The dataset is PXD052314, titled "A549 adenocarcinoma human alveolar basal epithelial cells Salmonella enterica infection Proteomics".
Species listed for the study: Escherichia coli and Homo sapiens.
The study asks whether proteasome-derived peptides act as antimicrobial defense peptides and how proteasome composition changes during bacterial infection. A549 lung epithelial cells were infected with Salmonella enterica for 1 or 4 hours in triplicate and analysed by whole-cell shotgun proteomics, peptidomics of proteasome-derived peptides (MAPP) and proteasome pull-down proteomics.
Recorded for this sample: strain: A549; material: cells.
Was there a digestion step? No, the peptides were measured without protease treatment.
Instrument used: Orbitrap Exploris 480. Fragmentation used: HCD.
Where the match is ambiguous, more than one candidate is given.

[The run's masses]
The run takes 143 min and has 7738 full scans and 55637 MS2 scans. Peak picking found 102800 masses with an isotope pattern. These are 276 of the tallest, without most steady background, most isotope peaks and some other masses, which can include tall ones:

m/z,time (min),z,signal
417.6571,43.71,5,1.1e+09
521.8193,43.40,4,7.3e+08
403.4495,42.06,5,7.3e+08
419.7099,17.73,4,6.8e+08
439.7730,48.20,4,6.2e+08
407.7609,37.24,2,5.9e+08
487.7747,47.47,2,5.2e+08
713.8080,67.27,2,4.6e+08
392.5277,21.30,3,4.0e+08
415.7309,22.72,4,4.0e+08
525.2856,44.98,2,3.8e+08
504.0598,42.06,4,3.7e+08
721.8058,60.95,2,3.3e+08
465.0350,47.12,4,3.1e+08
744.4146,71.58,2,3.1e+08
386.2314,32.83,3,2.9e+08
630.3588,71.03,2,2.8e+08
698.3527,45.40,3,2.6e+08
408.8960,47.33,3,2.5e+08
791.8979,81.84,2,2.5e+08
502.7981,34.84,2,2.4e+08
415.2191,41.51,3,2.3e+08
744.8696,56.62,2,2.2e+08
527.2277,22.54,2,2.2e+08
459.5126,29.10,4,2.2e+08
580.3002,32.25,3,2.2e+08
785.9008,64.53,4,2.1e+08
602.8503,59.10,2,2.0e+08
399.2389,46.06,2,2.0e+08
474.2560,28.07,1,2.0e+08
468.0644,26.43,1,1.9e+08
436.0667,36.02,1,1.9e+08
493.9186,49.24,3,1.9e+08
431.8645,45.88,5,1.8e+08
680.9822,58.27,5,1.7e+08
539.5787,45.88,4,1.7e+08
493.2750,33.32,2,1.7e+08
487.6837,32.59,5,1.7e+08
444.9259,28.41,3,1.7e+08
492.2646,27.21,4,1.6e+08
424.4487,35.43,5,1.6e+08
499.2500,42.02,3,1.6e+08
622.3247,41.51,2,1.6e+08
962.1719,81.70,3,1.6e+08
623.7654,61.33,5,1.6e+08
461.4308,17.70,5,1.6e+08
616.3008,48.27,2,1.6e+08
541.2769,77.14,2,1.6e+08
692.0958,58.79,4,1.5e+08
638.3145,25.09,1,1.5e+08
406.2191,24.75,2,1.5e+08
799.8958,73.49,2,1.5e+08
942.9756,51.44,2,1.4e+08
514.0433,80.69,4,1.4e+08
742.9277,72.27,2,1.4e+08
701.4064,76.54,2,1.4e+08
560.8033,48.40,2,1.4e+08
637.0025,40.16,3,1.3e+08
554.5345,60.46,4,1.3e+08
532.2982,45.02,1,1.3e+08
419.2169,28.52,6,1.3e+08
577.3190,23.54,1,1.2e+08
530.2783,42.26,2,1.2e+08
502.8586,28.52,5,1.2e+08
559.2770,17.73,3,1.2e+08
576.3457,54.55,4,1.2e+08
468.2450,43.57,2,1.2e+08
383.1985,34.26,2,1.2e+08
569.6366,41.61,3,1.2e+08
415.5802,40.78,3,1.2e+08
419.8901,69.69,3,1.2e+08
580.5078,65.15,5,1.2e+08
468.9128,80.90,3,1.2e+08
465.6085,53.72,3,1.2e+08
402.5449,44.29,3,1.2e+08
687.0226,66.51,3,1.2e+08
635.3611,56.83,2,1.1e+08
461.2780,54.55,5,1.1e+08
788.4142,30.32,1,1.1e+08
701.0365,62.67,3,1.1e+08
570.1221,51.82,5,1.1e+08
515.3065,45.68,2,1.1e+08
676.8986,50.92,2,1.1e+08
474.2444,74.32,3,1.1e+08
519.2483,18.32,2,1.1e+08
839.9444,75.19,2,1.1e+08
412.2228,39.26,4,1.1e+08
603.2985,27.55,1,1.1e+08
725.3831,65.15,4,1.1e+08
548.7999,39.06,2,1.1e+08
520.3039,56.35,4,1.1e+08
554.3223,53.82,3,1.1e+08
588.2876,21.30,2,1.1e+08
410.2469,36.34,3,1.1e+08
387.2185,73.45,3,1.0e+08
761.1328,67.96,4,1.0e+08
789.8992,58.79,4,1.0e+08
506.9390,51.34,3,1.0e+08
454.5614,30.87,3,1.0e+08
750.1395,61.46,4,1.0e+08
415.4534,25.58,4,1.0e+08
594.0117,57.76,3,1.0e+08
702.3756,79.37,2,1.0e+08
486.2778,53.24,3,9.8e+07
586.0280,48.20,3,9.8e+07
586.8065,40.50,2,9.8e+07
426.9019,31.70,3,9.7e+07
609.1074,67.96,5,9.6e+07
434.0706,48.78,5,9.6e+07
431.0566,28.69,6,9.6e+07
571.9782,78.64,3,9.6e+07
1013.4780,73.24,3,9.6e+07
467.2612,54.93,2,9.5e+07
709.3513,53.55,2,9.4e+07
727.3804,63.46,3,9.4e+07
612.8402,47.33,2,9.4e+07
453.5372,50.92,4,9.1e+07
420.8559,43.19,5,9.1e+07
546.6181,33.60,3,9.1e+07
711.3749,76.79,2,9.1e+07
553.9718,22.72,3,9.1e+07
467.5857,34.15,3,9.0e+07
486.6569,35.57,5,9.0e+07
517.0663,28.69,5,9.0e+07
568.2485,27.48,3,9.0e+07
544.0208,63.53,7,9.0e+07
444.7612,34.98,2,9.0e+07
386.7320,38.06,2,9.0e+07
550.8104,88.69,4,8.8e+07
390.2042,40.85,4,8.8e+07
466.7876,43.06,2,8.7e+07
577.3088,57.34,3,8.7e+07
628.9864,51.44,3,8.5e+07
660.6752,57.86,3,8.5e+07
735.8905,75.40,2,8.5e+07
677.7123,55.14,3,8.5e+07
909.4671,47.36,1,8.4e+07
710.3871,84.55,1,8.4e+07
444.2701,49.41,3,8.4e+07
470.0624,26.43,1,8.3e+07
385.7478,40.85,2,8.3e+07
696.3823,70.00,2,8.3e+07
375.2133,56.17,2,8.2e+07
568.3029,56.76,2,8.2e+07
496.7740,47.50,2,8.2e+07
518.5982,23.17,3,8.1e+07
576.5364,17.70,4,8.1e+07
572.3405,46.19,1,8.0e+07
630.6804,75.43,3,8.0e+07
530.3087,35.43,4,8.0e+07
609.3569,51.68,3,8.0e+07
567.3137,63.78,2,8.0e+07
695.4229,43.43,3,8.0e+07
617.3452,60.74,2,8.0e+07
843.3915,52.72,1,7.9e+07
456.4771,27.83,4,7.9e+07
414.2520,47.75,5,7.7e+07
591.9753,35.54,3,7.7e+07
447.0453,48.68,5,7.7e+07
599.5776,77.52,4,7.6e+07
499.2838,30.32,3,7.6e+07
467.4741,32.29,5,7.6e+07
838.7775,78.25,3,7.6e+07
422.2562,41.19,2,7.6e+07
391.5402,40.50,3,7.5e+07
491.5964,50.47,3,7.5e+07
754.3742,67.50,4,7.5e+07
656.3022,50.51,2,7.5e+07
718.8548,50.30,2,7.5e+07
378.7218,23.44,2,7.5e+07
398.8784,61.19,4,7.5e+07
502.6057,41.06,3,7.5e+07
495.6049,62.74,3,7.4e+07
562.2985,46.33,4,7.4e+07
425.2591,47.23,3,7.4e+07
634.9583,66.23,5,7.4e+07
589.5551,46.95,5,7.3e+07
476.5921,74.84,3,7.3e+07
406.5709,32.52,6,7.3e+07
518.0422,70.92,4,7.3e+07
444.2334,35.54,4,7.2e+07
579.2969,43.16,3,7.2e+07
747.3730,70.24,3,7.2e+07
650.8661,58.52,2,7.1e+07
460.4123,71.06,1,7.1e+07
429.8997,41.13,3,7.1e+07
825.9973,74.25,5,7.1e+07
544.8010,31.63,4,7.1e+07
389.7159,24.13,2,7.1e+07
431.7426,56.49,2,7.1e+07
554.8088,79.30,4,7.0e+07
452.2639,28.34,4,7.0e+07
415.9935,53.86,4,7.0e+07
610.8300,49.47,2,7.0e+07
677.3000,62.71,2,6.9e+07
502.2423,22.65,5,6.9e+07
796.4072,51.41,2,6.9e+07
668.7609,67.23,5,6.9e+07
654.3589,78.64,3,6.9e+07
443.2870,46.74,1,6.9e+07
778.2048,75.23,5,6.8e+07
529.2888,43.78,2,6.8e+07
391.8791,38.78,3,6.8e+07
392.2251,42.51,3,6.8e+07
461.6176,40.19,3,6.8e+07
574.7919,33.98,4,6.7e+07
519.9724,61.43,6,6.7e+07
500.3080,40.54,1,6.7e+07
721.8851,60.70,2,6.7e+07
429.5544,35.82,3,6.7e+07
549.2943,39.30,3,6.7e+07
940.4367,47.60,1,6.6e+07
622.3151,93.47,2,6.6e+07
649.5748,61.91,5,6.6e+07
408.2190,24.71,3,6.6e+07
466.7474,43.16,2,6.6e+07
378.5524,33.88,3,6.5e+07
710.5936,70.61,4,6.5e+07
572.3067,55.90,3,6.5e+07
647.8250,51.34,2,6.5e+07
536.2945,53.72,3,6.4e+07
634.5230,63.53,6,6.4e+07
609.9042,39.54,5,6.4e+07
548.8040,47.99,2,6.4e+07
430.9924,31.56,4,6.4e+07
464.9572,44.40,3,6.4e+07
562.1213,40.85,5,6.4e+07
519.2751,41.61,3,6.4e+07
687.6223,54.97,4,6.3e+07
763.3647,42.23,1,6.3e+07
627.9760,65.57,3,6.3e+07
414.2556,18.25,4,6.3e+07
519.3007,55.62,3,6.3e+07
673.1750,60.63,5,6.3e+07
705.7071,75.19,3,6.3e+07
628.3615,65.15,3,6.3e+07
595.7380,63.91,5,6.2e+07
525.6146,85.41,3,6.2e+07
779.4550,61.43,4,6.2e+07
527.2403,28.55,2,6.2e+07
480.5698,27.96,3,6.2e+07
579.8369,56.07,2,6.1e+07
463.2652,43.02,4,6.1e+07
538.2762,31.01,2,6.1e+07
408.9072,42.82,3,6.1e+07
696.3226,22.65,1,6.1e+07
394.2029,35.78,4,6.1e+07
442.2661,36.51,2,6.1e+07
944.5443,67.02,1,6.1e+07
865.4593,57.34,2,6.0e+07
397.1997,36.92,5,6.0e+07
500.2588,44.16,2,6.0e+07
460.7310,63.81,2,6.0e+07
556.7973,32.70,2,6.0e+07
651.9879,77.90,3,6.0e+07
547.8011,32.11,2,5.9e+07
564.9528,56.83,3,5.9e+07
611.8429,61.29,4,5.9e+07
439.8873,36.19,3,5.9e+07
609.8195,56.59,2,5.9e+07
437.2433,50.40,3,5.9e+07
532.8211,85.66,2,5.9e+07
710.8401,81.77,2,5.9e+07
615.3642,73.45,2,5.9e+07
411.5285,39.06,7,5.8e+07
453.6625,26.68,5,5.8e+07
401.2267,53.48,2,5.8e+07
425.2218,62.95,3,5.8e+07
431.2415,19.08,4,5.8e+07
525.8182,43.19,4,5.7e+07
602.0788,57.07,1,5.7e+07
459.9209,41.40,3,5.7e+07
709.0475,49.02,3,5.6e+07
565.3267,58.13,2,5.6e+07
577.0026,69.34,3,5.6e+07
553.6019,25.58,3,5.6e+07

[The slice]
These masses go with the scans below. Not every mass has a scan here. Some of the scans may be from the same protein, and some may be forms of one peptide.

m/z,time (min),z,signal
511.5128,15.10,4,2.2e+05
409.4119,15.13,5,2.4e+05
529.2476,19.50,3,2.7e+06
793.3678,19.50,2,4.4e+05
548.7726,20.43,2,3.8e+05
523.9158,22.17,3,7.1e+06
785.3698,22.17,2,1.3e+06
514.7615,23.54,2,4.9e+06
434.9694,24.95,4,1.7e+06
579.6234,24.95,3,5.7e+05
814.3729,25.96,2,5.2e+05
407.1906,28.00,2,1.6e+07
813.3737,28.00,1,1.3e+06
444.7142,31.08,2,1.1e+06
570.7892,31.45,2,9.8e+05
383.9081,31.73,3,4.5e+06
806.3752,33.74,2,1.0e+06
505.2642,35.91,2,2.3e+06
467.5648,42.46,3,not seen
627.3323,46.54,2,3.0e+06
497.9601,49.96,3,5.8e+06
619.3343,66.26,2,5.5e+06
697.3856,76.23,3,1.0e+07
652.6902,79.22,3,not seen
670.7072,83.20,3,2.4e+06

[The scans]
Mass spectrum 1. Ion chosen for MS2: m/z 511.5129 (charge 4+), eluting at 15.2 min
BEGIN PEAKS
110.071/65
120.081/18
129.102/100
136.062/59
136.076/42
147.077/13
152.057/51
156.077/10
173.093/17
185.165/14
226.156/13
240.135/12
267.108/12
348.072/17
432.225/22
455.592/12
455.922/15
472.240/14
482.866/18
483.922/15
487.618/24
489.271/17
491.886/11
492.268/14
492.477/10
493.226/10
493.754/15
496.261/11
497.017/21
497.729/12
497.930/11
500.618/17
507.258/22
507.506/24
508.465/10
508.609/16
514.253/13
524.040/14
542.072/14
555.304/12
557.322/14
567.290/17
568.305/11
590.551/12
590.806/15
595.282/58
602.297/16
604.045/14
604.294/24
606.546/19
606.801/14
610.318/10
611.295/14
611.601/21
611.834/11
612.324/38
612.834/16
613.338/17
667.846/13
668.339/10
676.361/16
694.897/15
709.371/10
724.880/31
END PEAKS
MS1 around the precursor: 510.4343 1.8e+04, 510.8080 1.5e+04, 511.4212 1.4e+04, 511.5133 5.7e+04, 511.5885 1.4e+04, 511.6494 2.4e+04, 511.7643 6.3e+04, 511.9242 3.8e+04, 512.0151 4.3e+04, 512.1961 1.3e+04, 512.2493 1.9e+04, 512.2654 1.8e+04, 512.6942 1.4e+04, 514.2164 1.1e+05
Best candidate: TRSSYPQNKRPVHMDRA
Conf.: good, 90%
Alternatives: none found
From: Nucleoporin Nup37 (NUP37, Q8NFH4)
Peaks accounted for: 110.071 = immonium H, 136.076 = immonium Y, 432.225 = b4, 507.258 = precursor-NH3⁴⁺, 507.506 = precursor-NH3⁴⁺ iso1, 555.304 = y9²⁺, 567.290 = a5, 595.282 = b5, 612.324 = y10²⁺, 667.846 = y11-NH3²⁺, 676.361 = y11²⁺, 724.880 = y12²⁺

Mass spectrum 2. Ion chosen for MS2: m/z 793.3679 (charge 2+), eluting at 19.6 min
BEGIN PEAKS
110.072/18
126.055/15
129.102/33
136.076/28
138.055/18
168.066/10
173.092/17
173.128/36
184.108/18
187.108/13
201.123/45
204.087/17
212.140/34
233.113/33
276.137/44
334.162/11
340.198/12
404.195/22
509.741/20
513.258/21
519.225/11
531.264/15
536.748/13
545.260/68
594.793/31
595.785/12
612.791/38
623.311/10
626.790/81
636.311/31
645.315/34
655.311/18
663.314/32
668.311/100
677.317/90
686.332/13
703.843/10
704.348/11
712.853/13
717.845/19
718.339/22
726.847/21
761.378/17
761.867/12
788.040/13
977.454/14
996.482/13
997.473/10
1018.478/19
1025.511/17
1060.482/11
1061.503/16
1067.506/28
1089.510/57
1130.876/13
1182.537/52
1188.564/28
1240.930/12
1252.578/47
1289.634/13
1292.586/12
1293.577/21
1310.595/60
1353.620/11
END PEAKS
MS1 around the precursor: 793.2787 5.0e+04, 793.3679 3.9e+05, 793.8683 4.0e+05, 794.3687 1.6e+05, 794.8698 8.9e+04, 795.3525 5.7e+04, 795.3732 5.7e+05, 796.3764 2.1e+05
Best candidate: M[+15.9949]KQDASRNAAYTVD
Conf.: firm, 99%
Alternatives: none found
From: Nucleoporin Nup37 (NUP37, Q8NFH4)
Peaks accounted for: 136.076 = immonium Y, 173.128 = TV-CO internal, 201.123 = TV internal, 212.140 = b2-CH4SO, 233.113 = y2, 276.137 = b2, 334.162 = y3, 340.198 = b3-CH4SO, 404.195 = b3, 509.741 = b9²⁺, 519.225 = b4, 536.748 = b10-NH3²⁺, 545.260 = b10²⁺, 626.790 = b11²⁺, 668.311 = b12-H2O²⁺, 677.317 = b12²⁺, 717.845 = b13-H2O²⁺, 718.339 = b13-NH3²⁺, 726.847 = b13²⁺, 996.482 = y9, 1018.478 = b9, 1025.511 = b10-CH4SO, 1067.506 = y10, 1089.510 = b10, 1182.537 = y11, 1252.578 = b11, 1292.586 = y12-H2O, 1293.577 = y12-NH3, 1310.595 = y12, 1353.620 = b12

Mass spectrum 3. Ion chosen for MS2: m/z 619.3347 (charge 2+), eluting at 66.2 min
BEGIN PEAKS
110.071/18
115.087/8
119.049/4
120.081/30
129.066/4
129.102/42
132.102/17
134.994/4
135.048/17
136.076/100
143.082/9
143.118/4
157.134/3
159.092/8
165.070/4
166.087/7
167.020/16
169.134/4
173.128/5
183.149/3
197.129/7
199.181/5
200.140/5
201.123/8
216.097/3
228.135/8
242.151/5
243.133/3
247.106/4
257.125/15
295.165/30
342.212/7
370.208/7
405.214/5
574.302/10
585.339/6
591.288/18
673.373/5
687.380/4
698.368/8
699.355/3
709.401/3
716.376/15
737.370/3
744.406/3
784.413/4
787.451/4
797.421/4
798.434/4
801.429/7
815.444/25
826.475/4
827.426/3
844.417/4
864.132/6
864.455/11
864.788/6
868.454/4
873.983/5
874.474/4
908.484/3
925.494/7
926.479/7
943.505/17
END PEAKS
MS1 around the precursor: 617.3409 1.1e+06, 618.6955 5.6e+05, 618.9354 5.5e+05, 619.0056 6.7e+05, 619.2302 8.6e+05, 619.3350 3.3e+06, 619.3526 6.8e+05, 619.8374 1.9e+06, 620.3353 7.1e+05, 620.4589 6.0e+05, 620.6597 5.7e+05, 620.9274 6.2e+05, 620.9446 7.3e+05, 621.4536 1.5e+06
Best candidate: AANLKSMVQYL
Conf.: firm, 99%
Alternatives: none found
From: Isoamyl acetate-hydrolyzing esterase 1 homolog (IAH1, Q2TAA2)
Peaks accounted for: 115.087 = a2, 132.102 = y1, 136.076 = immonium Y, 143.082 = b2, 200.140 = NL-CO internal, 228.135 = NL internal, 257.125 = b3, 295.165 = y2, 342.212 = a4, 370.208 = b4, 405.214 = y3-H2O, 585.339 = b6, 698.368 = b7-H2O, 699.355 = b7-NH3, 716.376 = b7, 787.451 = a8, 815.444 = b8, 868.454 = y7, 925.494 = b9-H2O, 926.479 = b9-NH3, 943.505 = b9

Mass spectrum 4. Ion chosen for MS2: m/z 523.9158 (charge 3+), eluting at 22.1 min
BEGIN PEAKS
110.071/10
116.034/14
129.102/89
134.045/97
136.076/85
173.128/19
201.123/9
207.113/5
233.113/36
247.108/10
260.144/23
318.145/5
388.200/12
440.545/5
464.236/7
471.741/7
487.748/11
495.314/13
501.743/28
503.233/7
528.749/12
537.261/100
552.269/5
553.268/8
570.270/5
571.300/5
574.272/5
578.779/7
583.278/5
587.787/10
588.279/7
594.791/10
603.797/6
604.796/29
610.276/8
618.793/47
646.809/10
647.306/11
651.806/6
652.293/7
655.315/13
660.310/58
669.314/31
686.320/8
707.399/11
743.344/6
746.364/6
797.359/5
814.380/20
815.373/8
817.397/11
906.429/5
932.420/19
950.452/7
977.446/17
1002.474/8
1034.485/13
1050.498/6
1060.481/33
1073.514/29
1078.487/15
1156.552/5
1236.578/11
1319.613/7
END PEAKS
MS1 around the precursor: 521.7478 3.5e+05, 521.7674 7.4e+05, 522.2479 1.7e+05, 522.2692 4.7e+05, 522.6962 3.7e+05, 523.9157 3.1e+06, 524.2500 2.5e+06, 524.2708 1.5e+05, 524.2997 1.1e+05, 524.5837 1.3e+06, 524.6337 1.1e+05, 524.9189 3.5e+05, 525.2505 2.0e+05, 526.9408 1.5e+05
Against scan 2, the neutral mass is about 16.00 Da lighter. Recurring here: that scan's y2. Shifted by that mass, divided by the ion's charge: scan 2's b2 to 260.144, b3 to 388.200, b4 to 503.233, b9 to 1002.474, b9²⁺ to 501.743.
Best candidate: MKQDASRNAAYTVD
Conf.: firm, 98%
Alternatives: none found
From: Nucleoporin Nup37 (NUP37, Q8NFH4)
Peaks accounted for: 116.034 = y1-H2O, 134.045 = y1, 136.076 = immonium Y, 173.128 = TV-CO internal, 201.123 = TV internal, 233.113 = y2, 260.144 = b2, 388.200 = b3, 501.743 = b9²⁺, 503.233 = b4, 528.749 = b10-NH3²⁺, 537.261 = b10²⁺, 610.276 = b11-NH3²⁺, 618.793 = b11²⁺, 660.310 = b12-H2O²⁺, 669.314 = b12²⁺, 817.397 = b7, 1002.474 = b9, 1073.514 = b10, 1236.578 = b11, 1319.613 = b12-H2O

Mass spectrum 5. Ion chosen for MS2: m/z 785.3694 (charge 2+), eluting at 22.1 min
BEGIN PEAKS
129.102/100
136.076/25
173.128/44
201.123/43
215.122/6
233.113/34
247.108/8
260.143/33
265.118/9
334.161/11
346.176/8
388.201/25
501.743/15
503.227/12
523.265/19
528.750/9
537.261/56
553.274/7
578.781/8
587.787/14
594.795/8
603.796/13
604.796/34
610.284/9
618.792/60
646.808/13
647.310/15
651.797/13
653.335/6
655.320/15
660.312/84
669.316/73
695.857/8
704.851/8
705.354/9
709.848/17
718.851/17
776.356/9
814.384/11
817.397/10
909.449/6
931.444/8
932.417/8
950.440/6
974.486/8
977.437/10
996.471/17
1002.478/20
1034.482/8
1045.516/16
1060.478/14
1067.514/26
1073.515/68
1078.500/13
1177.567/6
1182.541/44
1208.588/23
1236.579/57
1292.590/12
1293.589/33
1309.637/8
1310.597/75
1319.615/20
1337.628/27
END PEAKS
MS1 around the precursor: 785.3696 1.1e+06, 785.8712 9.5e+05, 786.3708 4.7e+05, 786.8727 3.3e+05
Same neutral mass as scan 4, in a different charge state and at about the same time. The peaks in common include that scan's b9, b9²⁺, b10, b10²⁺, b11, b11²⁺, b12²⁺ and y2.
Best candidate: MKQDASRNAAYTVD
Conf.: firm, 99%
Alternatives: none found
From: Nucleoporin Nup37 (NUP37, Q8NFH4)
Peaks accounted for: 136.076 = immonium Y, 173.128 = TV-CO internal, 201.123 = TV internal, 233.113 = y2, 247.108 = YT-H2O internal, 260.143 = b2, 265.118 = YT internal, 334.161 = y3, 388.201 = b3, 501.743 = b9²⁺, 503.227 = b4, 528.750 = b10-NH3²⁺, 537.261 = b10²⁺, 610.284 = b11-NH3²⁺, 618.792 = b11²⁺, 660.312 = b12-H2O²⁺, 669.316 = b12²⁺, 709.848 = b13-H2O²⁺, 718.851 = b13²⁺, 817.397 = b7, 909.449 = y8, 931.444 = b8, 974.486 = a9, 996.471 = y9, 1002.478 = b9, 1045.516 = a10, 1067.514 = y10, 1073.515 = b10, 1182.541 = y11, 1208.588 = a11, 1236.579 = b11, 1292.590 = y12-H2O, 1309.637 = a12, 1310.597 = y12, 1319.615 = b12-H2O, 1337.628 = b12

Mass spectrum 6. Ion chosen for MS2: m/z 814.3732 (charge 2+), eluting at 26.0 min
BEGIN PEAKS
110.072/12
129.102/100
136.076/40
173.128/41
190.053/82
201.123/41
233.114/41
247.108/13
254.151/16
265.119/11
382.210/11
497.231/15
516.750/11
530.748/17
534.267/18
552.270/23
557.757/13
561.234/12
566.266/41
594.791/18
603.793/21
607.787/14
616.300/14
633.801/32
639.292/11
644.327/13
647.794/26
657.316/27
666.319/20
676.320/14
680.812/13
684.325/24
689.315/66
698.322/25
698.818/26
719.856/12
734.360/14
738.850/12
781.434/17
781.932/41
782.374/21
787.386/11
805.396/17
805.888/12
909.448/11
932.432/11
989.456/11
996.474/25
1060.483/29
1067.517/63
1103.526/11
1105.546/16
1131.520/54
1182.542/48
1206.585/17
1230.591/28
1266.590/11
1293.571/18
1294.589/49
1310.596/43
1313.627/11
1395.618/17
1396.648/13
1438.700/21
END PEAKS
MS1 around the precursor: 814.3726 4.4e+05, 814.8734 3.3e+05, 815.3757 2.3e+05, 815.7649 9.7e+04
Against scan 2, the neutral mass is about 42.01 Da heavier. Recurring here: that scan's y2, y9, y10, y11 and y12. Moved by the same mass, divided by the ion's charge: that scan's b4 to 561.234, b9 to 1060.483, b9²⁺ to 530.748, b10 to 1131.520, b10²⁺ to 566.266.
Best candidate: [+42.0106]-M[+15.9949]KQDASRNAAYTVD
Conf.: firm, 99%
Alternatives: none found
From: Nucleoporin Nup37 (NUP37, Q8NFH4)
Peaks accounted for: 136.076 = immonium Y, 173.128 = TV-CO internal, 190.053 = b1, 201.123 = TV internal, 233.114 = y2, 247.108 = YT-H2O internal, 254.151 = b2-CH4SO, 265.119 = YT internal, 382.210 = b3-CH4SO, 497.231 = y4, 530.748 = b9²⁺, 534.267 = y10²⁺, 557.757 = b10-NH3²⁺, 561.234 = b4, 566.266 = b10²⁺, 639.292 = y6, 647.794 = b11²⁺, 689.315 = b12-H2O²⁺, 698.322 = b12²⁺, 698.818 = b12²⁺ iso1, 719.856 = y13²⁺, 738.850 = b13-H2O²⁺, 782.374 = precursor-CH4SO²⁺, 909.448 = y8, 989.456 = b8, 996.474 = y9, 1060.483 = b9, 1067.517 = y10, 1103.526 = a10, 1131.520 = b10, 1182.542 = y11, 1230.591 = b11-CH4SO, 1266.590 = a11, 1293.571 = y12-NH3, 1294.589 = b11, 1310.596 = y12, 1395.618 = b12, 1438.700 = y13

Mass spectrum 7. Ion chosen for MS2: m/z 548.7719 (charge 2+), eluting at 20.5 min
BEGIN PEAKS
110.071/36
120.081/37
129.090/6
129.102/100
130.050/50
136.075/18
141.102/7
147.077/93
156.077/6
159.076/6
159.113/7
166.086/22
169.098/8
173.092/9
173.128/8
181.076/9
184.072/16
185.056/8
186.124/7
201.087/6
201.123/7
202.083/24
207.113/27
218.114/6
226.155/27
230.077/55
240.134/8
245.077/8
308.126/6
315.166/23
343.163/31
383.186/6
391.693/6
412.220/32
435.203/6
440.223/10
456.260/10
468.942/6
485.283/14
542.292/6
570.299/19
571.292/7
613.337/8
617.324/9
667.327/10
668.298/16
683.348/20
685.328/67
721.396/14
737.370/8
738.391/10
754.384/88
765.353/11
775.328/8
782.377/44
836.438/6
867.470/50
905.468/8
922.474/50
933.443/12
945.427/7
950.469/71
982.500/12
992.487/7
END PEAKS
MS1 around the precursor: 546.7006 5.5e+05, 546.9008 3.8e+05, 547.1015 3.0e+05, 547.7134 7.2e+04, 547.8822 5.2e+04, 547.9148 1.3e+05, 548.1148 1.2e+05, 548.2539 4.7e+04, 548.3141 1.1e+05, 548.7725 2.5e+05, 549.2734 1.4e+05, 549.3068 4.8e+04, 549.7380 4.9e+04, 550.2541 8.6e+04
Best candidate: NDLARDPPAQ
Conf.: firm, 99%
Alternatives: none found
From: Ubiquitin-conjugating enzyme E2 D2 (UBE2D2, P62837)
Peaks accounted for: 130.050 = y1-NH3, 141.102 = PA-CO internal, 147.077 = y1, 169.098 = PA internal, 201.087 = y2-NH3, 202.083 = a2, 218.114 = y2, 230.077 = b2, 315.166 = y3, 343.163 = b3, 391.693 = b7²⁺, 412.220 = y4, 440.223 = b8²⁺, 456.260 = DLAR internal, 570.299 = b5, 668.298 = b6-NH3, 683.348 = y6, 685.328 = b6, 754.384 = y7, 765.353 = b7-NH3, 782.377 = b7, 867.470 = y8, 922.474 = a9, 933.443 = b9-NH3, 950.469 = b9, 982.500 = y9

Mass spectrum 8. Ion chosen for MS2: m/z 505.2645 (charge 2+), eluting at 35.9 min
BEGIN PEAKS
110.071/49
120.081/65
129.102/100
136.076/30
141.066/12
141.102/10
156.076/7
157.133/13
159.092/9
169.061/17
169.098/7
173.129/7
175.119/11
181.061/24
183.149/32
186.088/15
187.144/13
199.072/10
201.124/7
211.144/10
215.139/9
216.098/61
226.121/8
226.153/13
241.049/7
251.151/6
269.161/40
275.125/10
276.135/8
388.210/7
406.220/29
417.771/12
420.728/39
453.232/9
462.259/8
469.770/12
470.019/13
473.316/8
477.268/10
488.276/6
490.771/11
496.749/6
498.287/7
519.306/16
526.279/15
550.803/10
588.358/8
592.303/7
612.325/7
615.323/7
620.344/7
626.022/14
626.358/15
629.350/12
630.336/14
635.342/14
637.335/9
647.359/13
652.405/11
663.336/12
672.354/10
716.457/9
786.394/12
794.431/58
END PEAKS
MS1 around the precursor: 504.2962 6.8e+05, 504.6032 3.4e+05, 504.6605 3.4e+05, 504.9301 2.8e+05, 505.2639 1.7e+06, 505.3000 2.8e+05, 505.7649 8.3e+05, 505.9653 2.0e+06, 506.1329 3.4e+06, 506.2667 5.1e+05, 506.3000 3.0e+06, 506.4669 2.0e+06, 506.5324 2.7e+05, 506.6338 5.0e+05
Best candidate: SQFQIHHL
Conf.: firm, 99%
Alternatives: none found
From: Nucleoporin Nup37 (NUP37, Q8NFH4)
Peaks accounted for: 110.071 = immonium H, 120.081 = immonium F, 199.072 = b2-NH3, 216.098 = b2, 251.151 = y2-H2O, 269.161 = y2, 388.210 = y3-H2O, 406.220 = y3, 453.232 = y7-NH3²⁺, 496.749 = precursor-NH3²⁺, 519.306 = y4, 526.279 = FQIH internal, 630.336 = y5-NH3, 647.359 = y5, 794.431 = y6

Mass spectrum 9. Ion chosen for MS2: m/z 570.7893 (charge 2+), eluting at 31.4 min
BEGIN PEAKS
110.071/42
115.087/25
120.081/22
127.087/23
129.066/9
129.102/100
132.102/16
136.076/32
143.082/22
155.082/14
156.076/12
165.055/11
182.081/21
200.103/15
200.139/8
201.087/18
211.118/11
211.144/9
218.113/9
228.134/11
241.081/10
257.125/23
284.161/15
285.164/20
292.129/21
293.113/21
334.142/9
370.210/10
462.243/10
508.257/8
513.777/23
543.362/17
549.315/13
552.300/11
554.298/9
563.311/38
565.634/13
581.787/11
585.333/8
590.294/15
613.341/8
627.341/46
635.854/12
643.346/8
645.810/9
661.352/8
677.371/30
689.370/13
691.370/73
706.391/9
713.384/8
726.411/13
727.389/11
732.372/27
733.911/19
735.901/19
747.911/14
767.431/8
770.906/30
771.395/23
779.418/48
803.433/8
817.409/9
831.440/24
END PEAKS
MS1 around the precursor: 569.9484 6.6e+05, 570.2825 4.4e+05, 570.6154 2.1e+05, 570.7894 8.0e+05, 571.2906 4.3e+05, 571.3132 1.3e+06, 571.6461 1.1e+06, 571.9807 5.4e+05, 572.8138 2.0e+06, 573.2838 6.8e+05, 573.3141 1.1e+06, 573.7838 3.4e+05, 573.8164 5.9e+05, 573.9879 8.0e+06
Relative to scan 3, the neutral mass is about 97.09 Da lighter. Shared peaks include scan 3's b2, b3, b4 and b6.
Best candidate: AANLKSM[+15.9949]VQY
Conf.: firm, 99%
Alternatives: none found
From: Isoamyl acetate-hydrolyzing esterase 1 homolog (IAH1, Q2TAA2)
Peaks accounted for: 115.087 = a2, 136.076 = immonium Y, 143.082 = b2, 182.081 = y1, 257.125 = b3, 292.129 = y2-H2O, 293.113 = y2-NH3, 370.210 = b4, 585.333 = b6, 732.372 = b7, 831.440 = b8

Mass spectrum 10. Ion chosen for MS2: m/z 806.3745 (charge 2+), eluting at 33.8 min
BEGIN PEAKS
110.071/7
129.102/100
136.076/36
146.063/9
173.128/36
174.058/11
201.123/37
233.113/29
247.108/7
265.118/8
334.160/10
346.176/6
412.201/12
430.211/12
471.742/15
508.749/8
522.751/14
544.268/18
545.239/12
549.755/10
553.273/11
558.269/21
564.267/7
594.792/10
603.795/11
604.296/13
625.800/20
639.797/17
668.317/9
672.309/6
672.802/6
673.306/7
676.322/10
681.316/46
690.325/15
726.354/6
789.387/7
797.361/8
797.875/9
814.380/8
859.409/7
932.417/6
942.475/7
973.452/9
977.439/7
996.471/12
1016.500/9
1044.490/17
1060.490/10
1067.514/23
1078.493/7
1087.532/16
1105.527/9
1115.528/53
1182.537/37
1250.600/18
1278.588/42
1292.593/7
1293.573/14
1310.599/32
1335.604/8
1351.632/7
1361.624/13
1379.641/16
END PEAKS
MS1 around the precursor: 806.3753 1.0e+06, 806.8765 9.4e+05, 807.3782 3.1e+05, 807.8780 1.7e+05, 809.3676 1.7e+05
Against scan 6, this peptide measures about 16.00 Da lighter. The peaks in common include scan 6's y2, y9, y10, y11 and y12. Moved by the same mass, divided by the ion's charge: that scan's b1 to 174.058, b4 to 545.239, b8 to 973.452, b9 to 1044.490, b9²⁺ to 522.751.
Best candidate: [+42.0106]-MKQDASRNAAYTVD
Conf.: firm, 99%
Alternatives: none found
From: Nucleoporin Nup37 (NUP37, Q8NFH4)
Peaks accounted for: 136.076 = immonium Y, 146.063 = a1, 173.128 = TV-CO internal, 174.058 = b1, 201.123 = TV internal, 233.113 = y2, 247.108 = YT-H2O internal, 265.118 = YT internal, 334.160 = y3, 412.201 = b3-H2O, 430.211 = b3, 522.751 = b9²⁺, 545.239 = b4, 549.755 = b10-NH3²⁺, 558.269 = b10²⁺, 639.797 = b11²⁺, 681.316 = b12-H2O²⁺, 690.325 = b12²⁺, 859.409 = b7, 973.452 = b8, 996.471 = y9, 1016.500 = a9, 1044.490 = b9, 1067.514 = y10, 1087.532 = a10, 1115.528 = b10, 1182.537 = y11, 1250.600 = a11, 1278.588 = b11, 1292.593 = y12-H2O, 1293.573 = y12-NH3, 1310.599 = y12, 1361.624 = b12-H2O, 1379.641 = b12

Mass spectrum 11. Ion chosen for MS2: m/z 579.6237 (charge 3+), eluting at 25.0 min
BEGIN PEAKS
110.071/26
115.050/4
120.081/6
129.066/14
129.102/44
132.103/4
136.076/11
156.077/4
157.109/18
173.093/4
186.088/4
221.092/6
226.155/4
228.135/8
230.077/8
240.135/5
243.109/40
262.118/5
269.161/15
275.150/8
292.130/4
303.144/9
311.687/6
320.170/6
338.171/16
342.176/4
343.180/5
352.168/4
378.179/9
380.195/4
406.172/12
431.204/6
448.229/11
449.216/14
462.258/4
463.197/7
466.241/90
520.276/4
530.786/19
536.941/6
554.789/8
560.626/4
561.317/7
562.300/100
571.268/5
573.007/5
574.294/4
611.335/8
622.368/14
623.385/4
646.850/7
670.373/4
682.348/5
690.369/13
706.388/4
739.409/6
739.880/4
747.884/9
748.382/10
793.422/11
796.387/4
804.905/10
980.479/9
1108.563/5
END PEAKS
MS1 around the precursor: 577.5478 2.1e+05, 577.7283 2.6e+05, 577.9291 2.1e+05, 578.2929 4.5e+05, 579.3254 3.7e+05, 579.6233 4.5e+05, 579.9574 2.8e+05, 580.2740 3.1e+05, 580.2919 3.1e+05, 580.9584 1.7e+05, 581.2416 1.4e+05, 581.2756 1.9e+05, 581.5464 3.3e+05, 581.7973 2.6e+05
Best candidate: GANDSALKDENPKQHI
Conf.: firm, 99%
Alternatives: none found
From: Isoamyl acetate-hydrolyzing esterase 1 homolog (IAH1, Q2TAA2)
Peaks accounted for: 110.071 = immonium H, 129.066 = b2, 132.103 = y1, 243.109 = b3, 269.161 = y2, 311.687 = y5²⁺, 380.195 = y3-NH3, 536.941 = y14³⁺, 554.789 = y9²⁺, 611.335 = y10²⁺, 622.368 = y5, 646.850 = y11²⁺, 690.369 = y12²⁺, 747.884 = y13²⁺, 748.382 = y13²⁺ iso1, 796.387 = y14-NH3²⁺, 804.905 = y14²⁺, 980.479 = y8, 1108.563 = y9

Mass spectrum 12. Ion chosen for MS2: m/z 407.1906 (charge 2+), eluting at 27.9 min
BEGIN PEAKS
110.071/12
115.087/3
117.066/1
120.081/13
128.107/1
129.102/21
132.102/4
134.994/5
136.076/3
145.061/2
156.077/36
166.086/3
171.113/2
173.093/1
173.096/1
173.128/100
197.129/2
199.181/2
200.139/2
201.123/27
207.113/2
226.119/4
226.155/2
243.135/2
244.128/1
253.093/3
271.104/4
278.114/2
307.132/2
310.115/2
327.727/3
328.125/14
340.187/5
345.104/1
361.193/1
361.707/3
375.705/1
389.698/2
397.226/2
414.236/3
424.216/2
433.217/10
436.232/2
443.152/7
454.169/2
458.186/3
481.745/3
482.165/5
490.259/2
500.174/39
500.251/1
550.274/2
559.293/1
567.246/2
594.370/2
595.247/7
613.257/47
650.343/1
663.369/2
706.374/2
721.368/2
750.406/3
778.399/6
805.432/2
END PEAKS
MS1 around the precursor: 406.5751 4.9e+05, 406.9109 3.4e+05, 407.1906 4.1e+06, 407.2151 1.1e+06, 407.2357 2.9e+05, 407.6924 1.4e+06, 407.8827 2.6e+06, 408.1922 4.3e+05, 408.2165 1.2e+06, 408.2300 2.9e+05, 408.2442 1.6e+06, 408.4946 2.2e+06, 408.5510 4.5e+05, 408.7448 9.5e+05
Best candidate: SLLGDGDH
Conf.: firm, 98%
Alternatives: none found
From: Isoamyl acetate-hydrolyzing esterase 1 homolog (IAH1, Q2TAA2)
Peaks accounted for: 110.071 = immonium H, 156.077 = y1, 171.113 = LG internal, 173.128 = a2, 201.123 = b2, 253.093 = y2-H2O, 271.104 = y2, 307.132 = y6²⁺, 310.115 = y3-H2O, 328.125 = y3, 345.104 = GDGD internal, 443.152 = y4, 482.165 = y5-H2O, 500.174 = y5, 595.247 = y6-H2O, 613.257 = y6

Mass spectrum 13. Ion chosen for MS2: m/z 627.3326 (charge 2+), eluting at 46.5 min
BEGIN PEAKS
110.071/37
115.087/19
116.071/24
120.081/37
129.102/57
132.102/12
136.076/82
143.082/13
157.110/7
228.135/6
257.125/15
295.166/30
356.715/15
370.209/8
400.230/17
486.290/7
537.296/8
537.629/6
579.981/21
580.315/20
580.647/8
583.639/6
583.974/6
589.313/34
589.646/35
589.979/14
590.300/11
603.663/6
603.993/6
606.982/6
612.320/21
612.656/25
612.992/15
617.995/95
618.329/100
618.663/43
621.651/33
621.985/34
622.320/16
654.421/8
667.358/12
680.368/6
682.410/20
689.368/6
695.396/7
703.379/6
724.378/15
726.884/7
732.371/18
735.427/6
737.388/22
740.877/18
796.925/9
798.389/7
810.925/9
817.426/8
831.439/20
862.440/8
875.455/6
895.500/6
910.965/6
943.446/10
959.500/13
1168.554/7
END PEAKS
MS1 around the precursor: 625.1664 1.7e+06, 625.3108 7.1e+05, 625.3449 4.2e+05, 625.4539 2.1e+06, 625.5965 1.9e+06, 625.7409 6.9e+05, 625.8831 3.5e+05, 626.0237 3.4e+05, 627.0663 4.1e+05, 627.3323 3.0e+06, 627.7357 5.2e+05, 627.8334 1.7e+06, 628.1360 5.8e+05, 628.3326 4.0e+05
Relative to scan 3, the neutral mass is about 16.00 Da heavier. Shared peaks include scan 3's b2, b3, b4, y1 and y2. Moved by the same mass: that scan's b7 to 732.371, b8 to 831.439, b9 to 959.500.
Best candidate: AANLKSM[+15.9949]VQYL
Conf.: firm, 99%
Alternatives: none found
From: Isoamyl acetate-hydrolyzing esterase 1 homolog (IAH1, Q2TAA2)
Peaks accounted for: 115.087 = a2, 132.102 = y1, 136.076 = immonium Y, 143.082 = b2, 257.125 = b3, 295.166 = y2, 370.209 = b4, 618.329 = precursor-H2O²⁺, 732.371 = b7, 831.439 = b8, 895.500 = b9-CH4SO, 959.500 = b9

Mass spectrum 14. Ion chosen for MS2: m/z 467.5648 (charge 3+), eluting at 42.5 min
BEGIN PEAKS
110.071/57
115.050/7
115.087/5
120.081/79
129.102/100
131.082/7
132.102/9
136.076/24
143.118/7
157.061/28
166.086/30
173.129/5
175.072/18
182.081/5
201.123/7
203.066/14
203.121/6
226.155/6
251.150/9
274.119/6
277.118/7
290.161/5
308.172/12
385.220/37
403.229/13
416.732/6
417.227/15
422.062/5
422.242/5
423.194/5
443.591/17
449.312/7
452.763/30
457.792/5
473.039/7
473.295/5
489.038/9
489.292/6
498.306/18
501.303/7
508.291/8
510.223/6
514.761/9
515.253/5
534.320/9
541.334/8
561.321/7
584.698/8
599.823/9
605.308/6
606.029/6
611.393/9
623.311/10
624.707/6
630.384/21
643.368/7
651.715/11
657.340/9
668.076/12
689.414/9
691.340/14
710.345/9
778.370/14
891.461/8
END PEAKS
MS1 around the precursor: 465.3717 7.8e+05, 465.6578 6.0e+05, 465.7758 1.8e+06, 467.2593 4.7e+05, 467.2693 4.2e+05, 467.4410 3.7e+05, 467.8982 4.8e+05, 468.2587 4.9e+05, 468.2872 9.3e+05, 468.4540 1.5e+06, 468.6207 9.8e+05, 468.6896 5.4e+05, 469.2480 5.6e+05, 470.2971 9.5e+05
Best candidate: SDGLHLSPKGNEF
Conf.: firm, 99%
Alternatives: none found
From: Isoamyl acetate-hydrolyzing esterase 1 homolog (IAH1, Q2TAA2)
Peaks accounted for: 110.071 = immonium H, 120.081 = immonium F, 166.086 = y1, 175.072 = a2, 203.066 = b2, 277.118 = y2-H2O, 308.172 = GLH internal, 510.223 = b5, 514.761 = y9²⁺, 599.823 = y11²⁺, 605.308 = b6-H2O, 623.311 = b6, 657.340 = y12²⁺, 691.340 = y6, 710.345 = b7, 778.370 = y7, 891.461 = y8

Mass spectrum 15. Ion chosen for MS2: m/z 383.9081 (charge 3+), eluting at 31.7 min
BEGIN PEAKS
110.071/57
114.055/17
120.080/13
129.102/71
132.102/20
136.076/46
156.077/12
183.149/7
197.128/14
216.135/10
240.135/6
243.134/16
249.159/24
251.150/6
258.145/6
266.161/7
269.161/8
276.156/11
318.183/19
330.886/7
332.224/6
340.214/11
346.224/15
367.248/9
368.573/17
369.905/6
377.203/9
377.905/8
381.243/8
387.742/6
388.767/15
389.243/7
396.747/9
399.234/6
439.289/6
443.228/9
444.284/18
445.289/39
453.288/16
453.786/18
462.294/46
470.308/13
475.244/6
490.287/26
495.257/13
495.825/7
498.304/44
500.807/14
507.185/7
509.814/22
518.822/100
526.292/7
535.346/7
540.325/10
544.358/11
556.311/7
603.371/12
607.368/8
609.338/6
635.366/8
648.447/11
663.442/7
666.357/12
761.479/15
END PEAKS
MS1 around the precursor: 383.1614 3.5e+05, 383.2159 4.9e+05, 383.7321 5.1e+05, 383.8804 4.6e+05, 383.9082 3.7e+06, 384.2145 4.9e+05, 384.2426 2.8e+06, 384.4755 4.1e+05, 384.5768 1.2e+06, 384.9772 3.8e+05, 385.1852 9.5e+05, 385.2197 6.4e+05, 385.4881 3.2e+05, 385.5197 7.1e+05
Best candidate: [+42.0106]-ALKRIHKEL
Conf.: firm, 99%
Alternatives: none found
From: Ubiquitin-conjugating enzyme E2 D2 (UBE2D2, P62837)
Peaks accounted for: 110.071 = immonium H, 114.055 = b1, 132.102 = y1, 243.134 = y2-H2O, 346.224 = y8³⁺, 377.905 = precursor-H2O³⁺, 381.243 = b6²⁺, 389.243 = y3, 445.289 = b7²⁺, 453.288 = y7-H2O²⁺, 453.786 = y7-NH3²⁺, 462.294 = y7²⁺, 500.807 = b8-H2O²⁺, 509.814 = b8²⁺, 526.292 = y4, 535.346 = KRIH internal, 761.479 = b6

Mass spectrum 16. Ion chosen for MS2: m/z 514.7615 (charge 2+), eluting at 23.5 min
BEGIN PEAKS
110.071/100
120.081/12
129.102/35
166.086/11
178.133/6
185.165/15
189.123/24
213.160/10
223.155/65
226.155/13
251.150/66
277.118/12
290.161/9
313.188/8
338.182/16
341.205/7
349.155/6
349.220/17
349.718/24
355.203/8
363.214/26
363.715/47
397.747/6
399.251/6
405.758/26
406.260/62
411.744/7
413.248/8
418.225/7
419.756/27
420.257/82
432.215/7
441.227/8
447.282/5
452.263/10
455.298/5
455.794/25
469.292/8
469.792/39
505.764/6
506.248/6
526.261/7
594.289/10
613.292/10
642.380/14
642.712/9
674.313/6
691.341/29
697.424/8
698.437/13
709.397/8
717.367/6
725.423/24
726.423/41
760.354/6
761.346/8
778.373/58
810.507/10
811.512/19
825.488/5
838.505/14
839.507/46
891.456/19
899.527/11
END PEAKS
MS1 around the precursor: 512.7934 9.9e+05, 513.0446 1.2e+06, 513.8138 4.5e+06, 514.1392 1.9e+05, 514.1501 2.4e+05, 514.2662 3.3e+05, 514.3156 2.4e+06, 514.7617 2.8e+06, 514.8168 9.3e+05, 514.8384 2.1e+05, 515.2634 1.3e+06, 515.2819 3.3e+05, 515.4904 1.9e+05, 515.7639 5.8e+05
Relative to scan 14, the neutral mass is about 372.16 Da lighter. Recurring here: scan 14's y1, y6, y7 and y8. Shifted by that mass: scan 14's b6 to 251.150 (b2 here), b7 to 338.182 (b3 here).
Best candidate: HLSPKGNEF
Conf.: firm, 99%
Alternatives: none found
From: Isoamyl acetate-hydrolyzing esterase 1 homolog (IAH1, Q2TAA2)
Peaks accounted for: 110.071 = immonium H, 120.081 = immonium F, 166.086 = y1, 223.155 = a2, 251.150 = b2, 277.118 = y2-H2O, 313.188 = SPK internal, 338.182 = b3, 506.248 = precursor-NH3²⁺, 526.261 = PKGNE internal, 594.289 = y5, 674.313 = y6-NH3, 691.341 = y6, 717.367 = b7-NH3, 761.346 = y7-NH3, 778.373 = y7, 891.456 = y8

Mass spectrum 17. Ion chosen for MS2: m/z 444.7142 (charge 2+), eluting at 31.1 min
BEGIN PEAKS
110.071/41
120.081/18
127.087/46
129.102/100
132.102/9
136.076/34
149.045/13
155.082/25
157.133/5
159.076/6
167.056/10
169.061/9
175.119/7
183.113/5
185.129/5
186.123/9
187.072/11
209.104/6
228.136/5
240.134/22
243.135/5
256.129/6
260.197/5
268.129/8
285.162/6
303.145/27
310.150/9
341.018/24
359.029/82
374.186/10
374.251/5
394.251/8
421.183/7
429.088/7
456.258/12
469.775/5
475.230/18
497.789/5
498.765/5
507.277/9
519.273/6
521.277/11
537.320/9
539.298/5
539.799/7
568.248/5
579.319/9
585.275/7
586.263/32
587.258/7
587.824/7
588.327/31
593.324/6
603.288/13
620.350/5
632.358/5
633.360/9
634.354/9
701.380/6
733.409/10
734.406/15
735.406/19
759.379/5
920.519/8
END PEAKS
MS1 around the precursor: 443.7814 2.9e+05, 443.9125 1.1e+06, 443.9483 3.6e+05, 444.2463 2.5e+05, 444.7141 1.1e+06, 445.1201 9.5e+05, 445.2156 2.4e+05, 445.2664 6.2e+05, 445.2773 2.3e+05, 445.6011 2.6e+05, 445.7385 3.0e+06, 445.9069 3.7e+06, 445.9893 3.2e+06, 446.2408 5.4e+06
Best candidate: EGVQTAHF
Conf.: firm, 99%
Alternatives: none found
From: Nucleoporin Nup37 (NUP37, Q8NFH4)
Peaks accounted for: 110.071 = immonium H, 120.081 = immonium F, 159.076 = a2, 169.061 = b2-H2O, 187.072 = b2, 268.129 = b3-H2O, 303.145 = y2, 310.150 = TAH internal, 374.186 = y3, 475.230 = y4, 585.275 = y5-H2O, 586.263 = y5-NH3, 603.288 = y5, 759.379 = y7

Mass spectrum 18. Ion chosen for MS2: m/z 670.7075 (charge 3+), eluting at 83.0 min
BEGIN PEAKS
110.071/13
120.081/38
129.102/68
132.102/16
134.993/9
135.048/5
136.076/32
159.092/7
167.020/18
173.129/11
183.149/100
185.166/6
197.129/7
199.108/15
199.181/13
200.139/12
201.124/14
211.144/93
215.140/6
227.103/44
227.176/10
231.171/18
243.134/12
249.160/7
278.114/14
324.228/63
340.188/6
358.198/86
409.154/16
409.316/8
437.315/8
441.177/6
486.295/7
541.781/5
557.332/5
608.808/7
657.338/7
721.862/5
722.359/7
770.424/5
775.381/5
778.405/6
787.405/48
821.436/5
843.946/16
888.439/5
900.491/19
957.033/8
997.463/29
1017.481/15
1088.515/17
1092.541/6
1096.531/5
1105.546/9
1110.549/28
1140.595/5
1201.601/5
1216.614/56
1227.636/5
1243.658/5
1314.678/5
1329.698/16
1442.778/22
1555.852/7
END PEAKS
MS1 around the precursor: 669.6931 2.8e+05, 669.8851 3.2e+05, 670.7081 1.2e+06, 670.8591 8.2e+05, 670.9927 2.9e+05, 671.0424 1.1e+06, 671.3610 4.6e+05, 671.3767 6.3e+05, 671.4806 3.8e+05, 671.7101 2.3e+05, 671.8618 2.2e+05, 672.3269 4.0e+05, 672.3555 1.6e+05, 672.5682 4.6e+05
Best candidate: PLLLPYWRDVAEAKPEL
Conf.: firm, 99%
Alternatives: none found
From: Isoamyl acetate-hydrolyzing esterase 1 homolog (IAH1, Q2TAA2)
Peaks accounted for: 132.102 = y1, 136.076 = immonium Y, 159.092 = immonium W, 183.149 = a2, 199.108 = PE-CO internal, 199.181 = LL-CO internal, 200.139 = AK internal, 211.144 = b2, 227.103 = PE internal, 227.176 = LL internal, 243.134 = y2-H2O, 324.228 = b3, 340.188 = y3-H2O, 358.198 = y3, 409.316 = a4, 437.315 = b4, 486.295 = y4, 557.332 = y5, 778.405 = y13-H2O²⁺, 787.405 = y13²⁺, 843.946 = y14²⁺, 900.491 = y15²⁺, 957.033 = y16²⁺

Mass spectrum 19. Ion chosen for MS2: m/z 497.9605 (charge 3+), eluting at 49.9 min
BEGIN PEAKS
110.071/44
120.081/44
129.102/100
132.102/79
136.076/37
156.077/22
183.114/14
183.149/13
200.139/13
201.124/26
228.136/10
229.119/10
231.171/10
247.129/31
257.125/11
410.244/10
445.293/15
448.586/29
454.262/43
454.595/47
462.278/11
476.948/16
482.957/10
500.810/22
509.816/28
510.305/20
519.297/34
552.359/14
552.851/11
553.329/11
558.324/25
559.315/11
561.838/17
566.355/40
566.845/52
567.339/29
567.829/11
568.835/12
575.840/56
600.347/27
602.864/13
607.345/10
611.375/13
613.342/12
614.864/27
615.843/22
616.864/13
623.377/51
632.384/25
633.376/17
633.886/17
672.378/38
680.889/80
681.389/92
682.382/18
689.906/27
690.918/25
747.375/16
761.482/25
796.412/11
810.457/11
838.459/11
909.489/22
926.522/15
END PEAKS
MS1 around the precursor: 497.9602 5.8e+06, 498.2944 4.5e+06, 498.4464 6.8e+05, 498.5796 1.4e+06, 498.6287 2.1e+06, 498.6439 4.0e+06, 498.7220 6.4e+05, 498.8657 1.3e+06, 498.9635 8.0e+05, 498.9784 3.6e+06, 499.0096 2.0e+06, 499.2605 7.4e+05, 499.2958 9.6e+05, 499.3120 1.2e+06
Against scan 15, the neutral mass is about 342.16 Da heavier. Shared peaks include that scan's b6, b7²⁺, b8²⁺ and y1. Shifted by that mass, divided by the ion's charge: scan 15's y7²⁺ to 633.376 (y10²⁺ here).
Best candidate: [+42.0106]-ALKRIHKELNDL
Conf.: good, 95%
Alternatives: none found
From: Ubiquitin-conjugating enzyme E2 D2 (UBE2D2, P62837)
Peaks accounted for: 110.071 = immonium H, 132.102 = y1, 229.119 = y2-H2O, 247.129 = y2, 445.293 = b7²⁺, 500.810 = b8-H2O²⁺, 509.816 = b8²⁺, 566.355 = b9²⁺, 614.864 = b10-NH3²⁺, 623.377 = b10²⁺, 633.376 = y10²⁺, 672.378 = b11-NH3²⁺, 680.889 = b11²⁺, 681.389 = y11-NH3²⁺, 689.906 = y11²⁺, 761.482 = b6

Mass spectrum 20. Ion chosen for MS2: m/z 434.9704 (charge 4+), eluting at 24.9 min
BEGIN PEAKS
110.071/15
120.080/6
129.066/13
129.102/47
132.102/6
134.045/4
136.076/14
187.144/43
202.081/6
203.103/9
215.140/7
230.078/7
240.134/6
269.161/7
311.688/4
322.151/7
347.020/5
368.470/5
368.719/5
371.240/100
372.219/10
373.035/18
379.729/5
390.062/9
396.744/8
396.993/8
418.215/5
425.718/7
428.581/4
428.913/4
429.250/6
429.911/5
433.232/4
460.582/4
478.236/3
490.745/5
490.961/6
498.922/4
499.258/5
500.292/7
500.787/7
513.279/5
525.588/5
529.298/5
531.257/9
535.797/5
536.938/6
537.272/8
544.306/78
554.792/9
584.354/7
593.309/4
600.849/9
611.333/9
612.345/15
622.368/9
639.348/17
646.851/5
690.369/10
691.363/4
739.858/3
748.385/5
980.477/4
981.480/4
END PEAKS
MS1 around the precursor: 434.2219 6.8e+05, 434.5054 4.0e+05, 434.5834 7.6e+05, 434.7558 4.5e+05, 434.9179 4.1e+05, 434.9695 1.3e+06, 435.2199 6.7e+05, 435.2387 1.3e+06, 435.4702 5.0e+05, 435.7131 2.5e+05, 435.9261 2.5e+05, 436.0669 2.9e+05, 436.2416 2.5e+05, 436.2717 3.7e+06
The same neutral mass as scan 11, in a different charge state and at about the same time. Recurring here: that scan's y5, y5²⁺, y8, y9²⁺, y10²⁺, y11²⁺, y12²⁺ and y14³⁺.
Best candidate: GANDSALKDENPKQHI
Conf.: firm, 99%
Alternatives: none found
From: Isoamyl acetate-hydrolyzing esterase 1 homolog (IAH1, Q2TAA2)
Peaks accounted for: 110.071 = immonium H, 129.066 = b2, 132.102 = y1, 269.161 = y2, 311.688 = y5²⁺, 433.232 = y7²⁺, 460.582 = y12³⁺, 490.745 = y8²⁺, 498.922 = y13³⁺, 499.258 = y13³⁺ iso1, 536.938 = y14³⁺, 537.272 = y14³⁺ iso1, 554.792 = y9²⁺, 611.333 = y10²⁺, 622.368 = y5, 646.851 = y11²⁺, 690.369 = y12²⁺, 980.477 = y8, 981.480 = y8 iso1

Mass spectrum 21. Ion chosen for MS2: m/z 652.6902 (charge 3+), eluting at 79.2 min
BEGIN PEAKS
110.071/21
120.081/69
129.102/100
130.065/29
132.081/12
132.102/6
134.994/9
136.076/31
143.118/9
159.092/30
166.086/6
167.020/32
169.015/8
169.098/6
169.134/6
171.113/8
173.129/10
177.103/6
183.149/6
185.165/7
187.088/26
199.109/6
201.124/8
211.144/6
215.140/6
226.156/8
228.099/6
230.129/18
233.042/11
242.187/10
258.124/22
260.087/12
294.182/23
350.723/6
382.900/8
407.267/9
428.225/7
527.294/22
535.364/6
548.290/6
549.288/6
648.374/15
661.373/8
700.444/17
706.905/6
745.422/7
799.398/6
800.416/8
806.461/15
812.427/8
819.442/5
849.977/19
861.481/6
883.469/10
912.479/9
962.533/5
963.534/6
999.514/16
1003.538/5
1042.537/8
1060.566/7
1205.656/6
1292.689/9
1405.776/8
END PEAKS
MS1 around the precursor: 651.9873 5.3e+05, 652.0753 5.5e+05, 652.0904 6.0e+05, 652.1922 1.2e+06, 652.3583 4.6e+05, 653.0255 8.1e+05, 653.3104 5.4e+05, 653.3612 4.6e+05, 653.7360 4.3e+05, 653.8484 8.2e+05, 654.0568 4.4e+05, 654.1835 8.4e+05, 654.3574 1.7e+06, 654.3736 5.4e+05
Best candidate: AWSPETRLDSLPPVIKF
Conf.: good, 90%
Alternatives: none found
From: Nucleoporin Nup37 (NUP37, Q8NFH4)
Peaks accounted for: 120.081 = immonium F, 159.092 = immonium W, 166.086 = y1, 230.129 = a2, 258.124 = b2, 294.182 = y2, 350.723 = y6²⁺, 407.267 = y3, 535.364 = PPVIK internal, 700.444 = y6, 806.461 = y14²⁺, 849.977 = y15²⁺

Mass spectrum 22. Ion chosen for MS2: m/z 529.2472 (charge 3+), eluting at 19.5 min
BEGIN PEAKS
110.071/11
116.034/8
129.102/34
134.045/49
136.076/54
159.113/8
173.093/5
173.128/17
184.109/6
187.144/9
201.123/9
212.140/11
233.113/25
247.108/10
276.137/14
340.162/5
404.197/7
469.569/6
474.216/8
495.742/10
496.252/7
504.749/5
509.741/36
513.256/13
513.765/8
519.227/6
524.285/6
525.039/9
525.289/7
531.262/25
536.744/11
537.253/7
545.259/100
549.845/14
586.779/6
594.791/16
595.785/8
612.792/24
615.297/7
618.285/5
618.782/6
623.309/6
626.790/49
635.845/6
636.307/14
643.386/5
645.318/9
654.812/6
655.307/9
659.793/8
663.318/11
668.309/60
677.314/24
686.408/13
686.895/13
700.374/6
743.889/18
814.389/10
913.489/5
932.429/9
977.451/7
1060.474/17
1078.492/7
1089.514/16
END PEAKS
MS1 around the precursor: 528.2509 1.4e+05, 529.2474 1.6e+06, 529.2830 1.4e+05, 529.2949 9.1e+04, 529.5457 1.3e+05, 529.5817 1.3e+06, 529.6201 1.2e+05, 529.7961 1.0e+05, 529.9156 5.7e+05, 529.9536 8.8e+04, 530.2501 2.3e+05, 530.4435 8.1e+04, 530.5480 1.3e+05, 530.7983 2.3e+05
Same neutral mass as scan 2, in a different charge state and at about the same time. The peaks in common include that scan's b3, b4, b9²⁺, b10, b10²⁺, b11²⁺, b12²⁺ and y2.
Best candidate: M[+15.9949]KQDASRNAAYTVD
Conf.: firm, 99%
Alternatives: none found
From: Nucleoporin Nup37 (NUP37, Q8NFH4)
Peaks accounted for: 116.034 = y1-H2O, 134.045 = y1, 136.076 = immonium Y, 173.128 = TV-CO internal, 201.123 = TV internal, 212.140 = b2-CH4SO, 233.113 = y2, 276.137 = b2, 404.197 = b3, 509.741 = b9²⁺, 519.227 = b4, 536.744 = b10-NH3²⁺, 545.259 = b10²⁺, 626.790 = b11²⁺, 668.309 = b12-H2O²⁺, 677.314 = b12²⁺, 1089.514 = b10

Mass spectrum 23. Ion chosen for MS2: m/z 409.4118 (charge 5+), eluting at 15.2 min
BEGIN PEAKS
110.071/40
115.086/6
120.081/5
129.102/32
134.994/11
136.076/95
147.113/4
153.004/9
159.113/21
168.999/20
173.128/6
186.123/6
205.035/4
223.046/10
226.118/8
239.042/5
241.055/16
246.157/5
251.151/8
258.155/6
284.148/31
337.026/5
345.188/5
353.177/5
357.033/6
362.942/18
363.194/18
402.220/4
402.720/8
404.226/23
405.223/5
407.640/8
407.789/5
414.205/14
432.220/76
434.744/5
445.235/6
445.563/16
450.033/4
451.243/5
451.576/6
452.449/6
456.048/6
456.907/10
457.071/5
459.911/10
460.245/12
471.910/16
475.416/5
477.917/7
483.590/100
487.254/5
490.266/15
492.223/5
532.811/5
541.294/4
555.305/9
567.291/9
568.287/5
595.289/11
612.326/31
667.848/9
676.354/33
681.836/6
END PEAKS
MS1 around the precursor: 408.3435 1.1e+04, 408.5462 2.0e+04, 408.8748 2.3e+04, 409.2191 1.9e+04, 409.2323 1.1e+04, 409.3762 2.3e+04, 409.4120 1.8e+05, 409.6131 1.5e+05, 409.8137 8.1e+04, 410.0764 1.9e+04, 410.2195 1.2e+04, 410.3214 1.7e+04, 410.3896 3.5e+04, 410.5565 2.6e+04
Same neutral mass as scan 1, in a different charge state and at about the same time. Shared peaks include that scan's b4, b5, y9²⁺, y10²⁺ and y11²⁺.
Best candidate: TRSSYPQNKRPVHMDRA
Conf.: firm, 99%
Alternatives: none found
From: Nucleoporin Nup37 (NUP37, Q8NFH4)
Peaks accounted for: 110.071 = immonium H, 136.076 = immonium Y, 226.118 = PQ internal, 246.157 = y2, 258.155 = b2, 345.188 = b3, 404.226 = a4, 414.205 = b4-H2O, 432.220 = b4, 451.243 = y11³⁺, 451.576 = y11³⁺ iso1, 483.590 = y12³⁺, 492.223 = y4, 555.305 = y9²⁺, 567.291 = a5, 595.289 = b5, 612.326 = y10²⁺, 667.848 = y11-NH3²⁺, 676.354 = y11²⁺

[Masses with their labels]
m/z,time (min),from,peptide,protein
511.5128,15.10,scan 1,TRSSYPQNKRPVHMDRA,NUP37
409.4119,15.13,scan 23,TRSSYPQNKRPVHMDRA,NUP37
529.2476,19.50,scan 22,M[+15.9949]KQDASRNAAYTVD,NUP37
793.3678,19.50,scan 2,M[+15.9949]KQDASRNAAYTVD,NUP37
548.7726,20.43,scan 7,NDLARDPPAQ,UBE2D2
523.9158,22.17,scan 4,MKQDASRNAAYTVD,NUP37
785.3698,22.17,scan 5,MKQDASRNAAYTVD,NUP37
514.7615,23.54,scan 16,HLSPKGNEF,IAH1
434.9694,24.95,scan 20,GANDSALKDENPKQHI,IAH1
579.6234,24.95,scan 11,GANDSALKDENPKQHI,IAH1
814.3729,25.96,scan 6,[+42.0106]-M[+15.9949]KQDASRNAAYTVD,NUP37
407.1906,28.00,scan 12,SLLGDGDH,IAH1
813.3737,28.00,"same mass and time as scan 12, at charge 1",SLLGDGDH,IAH1
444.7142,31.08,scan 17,EGVQTAHF,NUP37
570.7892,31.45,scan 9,AANLKSM[+15.9949]VQY,IAH1
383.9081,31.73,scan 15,[+42.0106]-ALKRIHKEL,UBE2D2
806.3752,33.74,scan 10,[+42.0106]-MKQDASRNAAYTVD,NUP37
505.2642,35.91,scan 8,SQFQIHHL,NUP37
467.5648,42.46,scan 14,SDGLHLSPKGNEF,IAH1
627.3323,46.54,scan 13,AANLKSM[+15.9949]VQYL,IAH1
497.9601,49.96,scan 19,[+42.0106]-ALKRIHKELNDL,UBE2D2
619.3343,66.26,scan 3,AANLKSMVQYL,IAH1
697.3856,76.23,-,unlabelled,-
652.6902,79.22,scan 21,AWSPETRLDSLPPVIKF,NUP37
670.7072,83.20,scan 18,PLLLPYWRDVAEAKPEL,IAH1

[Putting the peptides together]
- Scans 1, 2, 4, 5, 6, 8, 10, 17, 21, 22 and 23: 5 peptides of Nucleoporin Nup37 (NUP37, Q8NFH4). These scans cover residues 1-14, 79-95, 155-162, 238-254 and 278-285 of its 326 residues.
- Scans 3, 9, 11, 12, 13, 14, 16, 18 and 20: 7 peptides of Isoamyl acetate-hydrolyzing esterase 1 homolog (IAH1, Q2TAA2). These scans cover residues 87-102, 108-118, 195-207 and 224-248 of its 248 residues.
- Scans 7, 15 and 19: 3 peptides of Ubiquitin-conjugating enzyme E2 D2 (UBE2D2, P62837). These scans cover residues 2-20 of its 147 residues.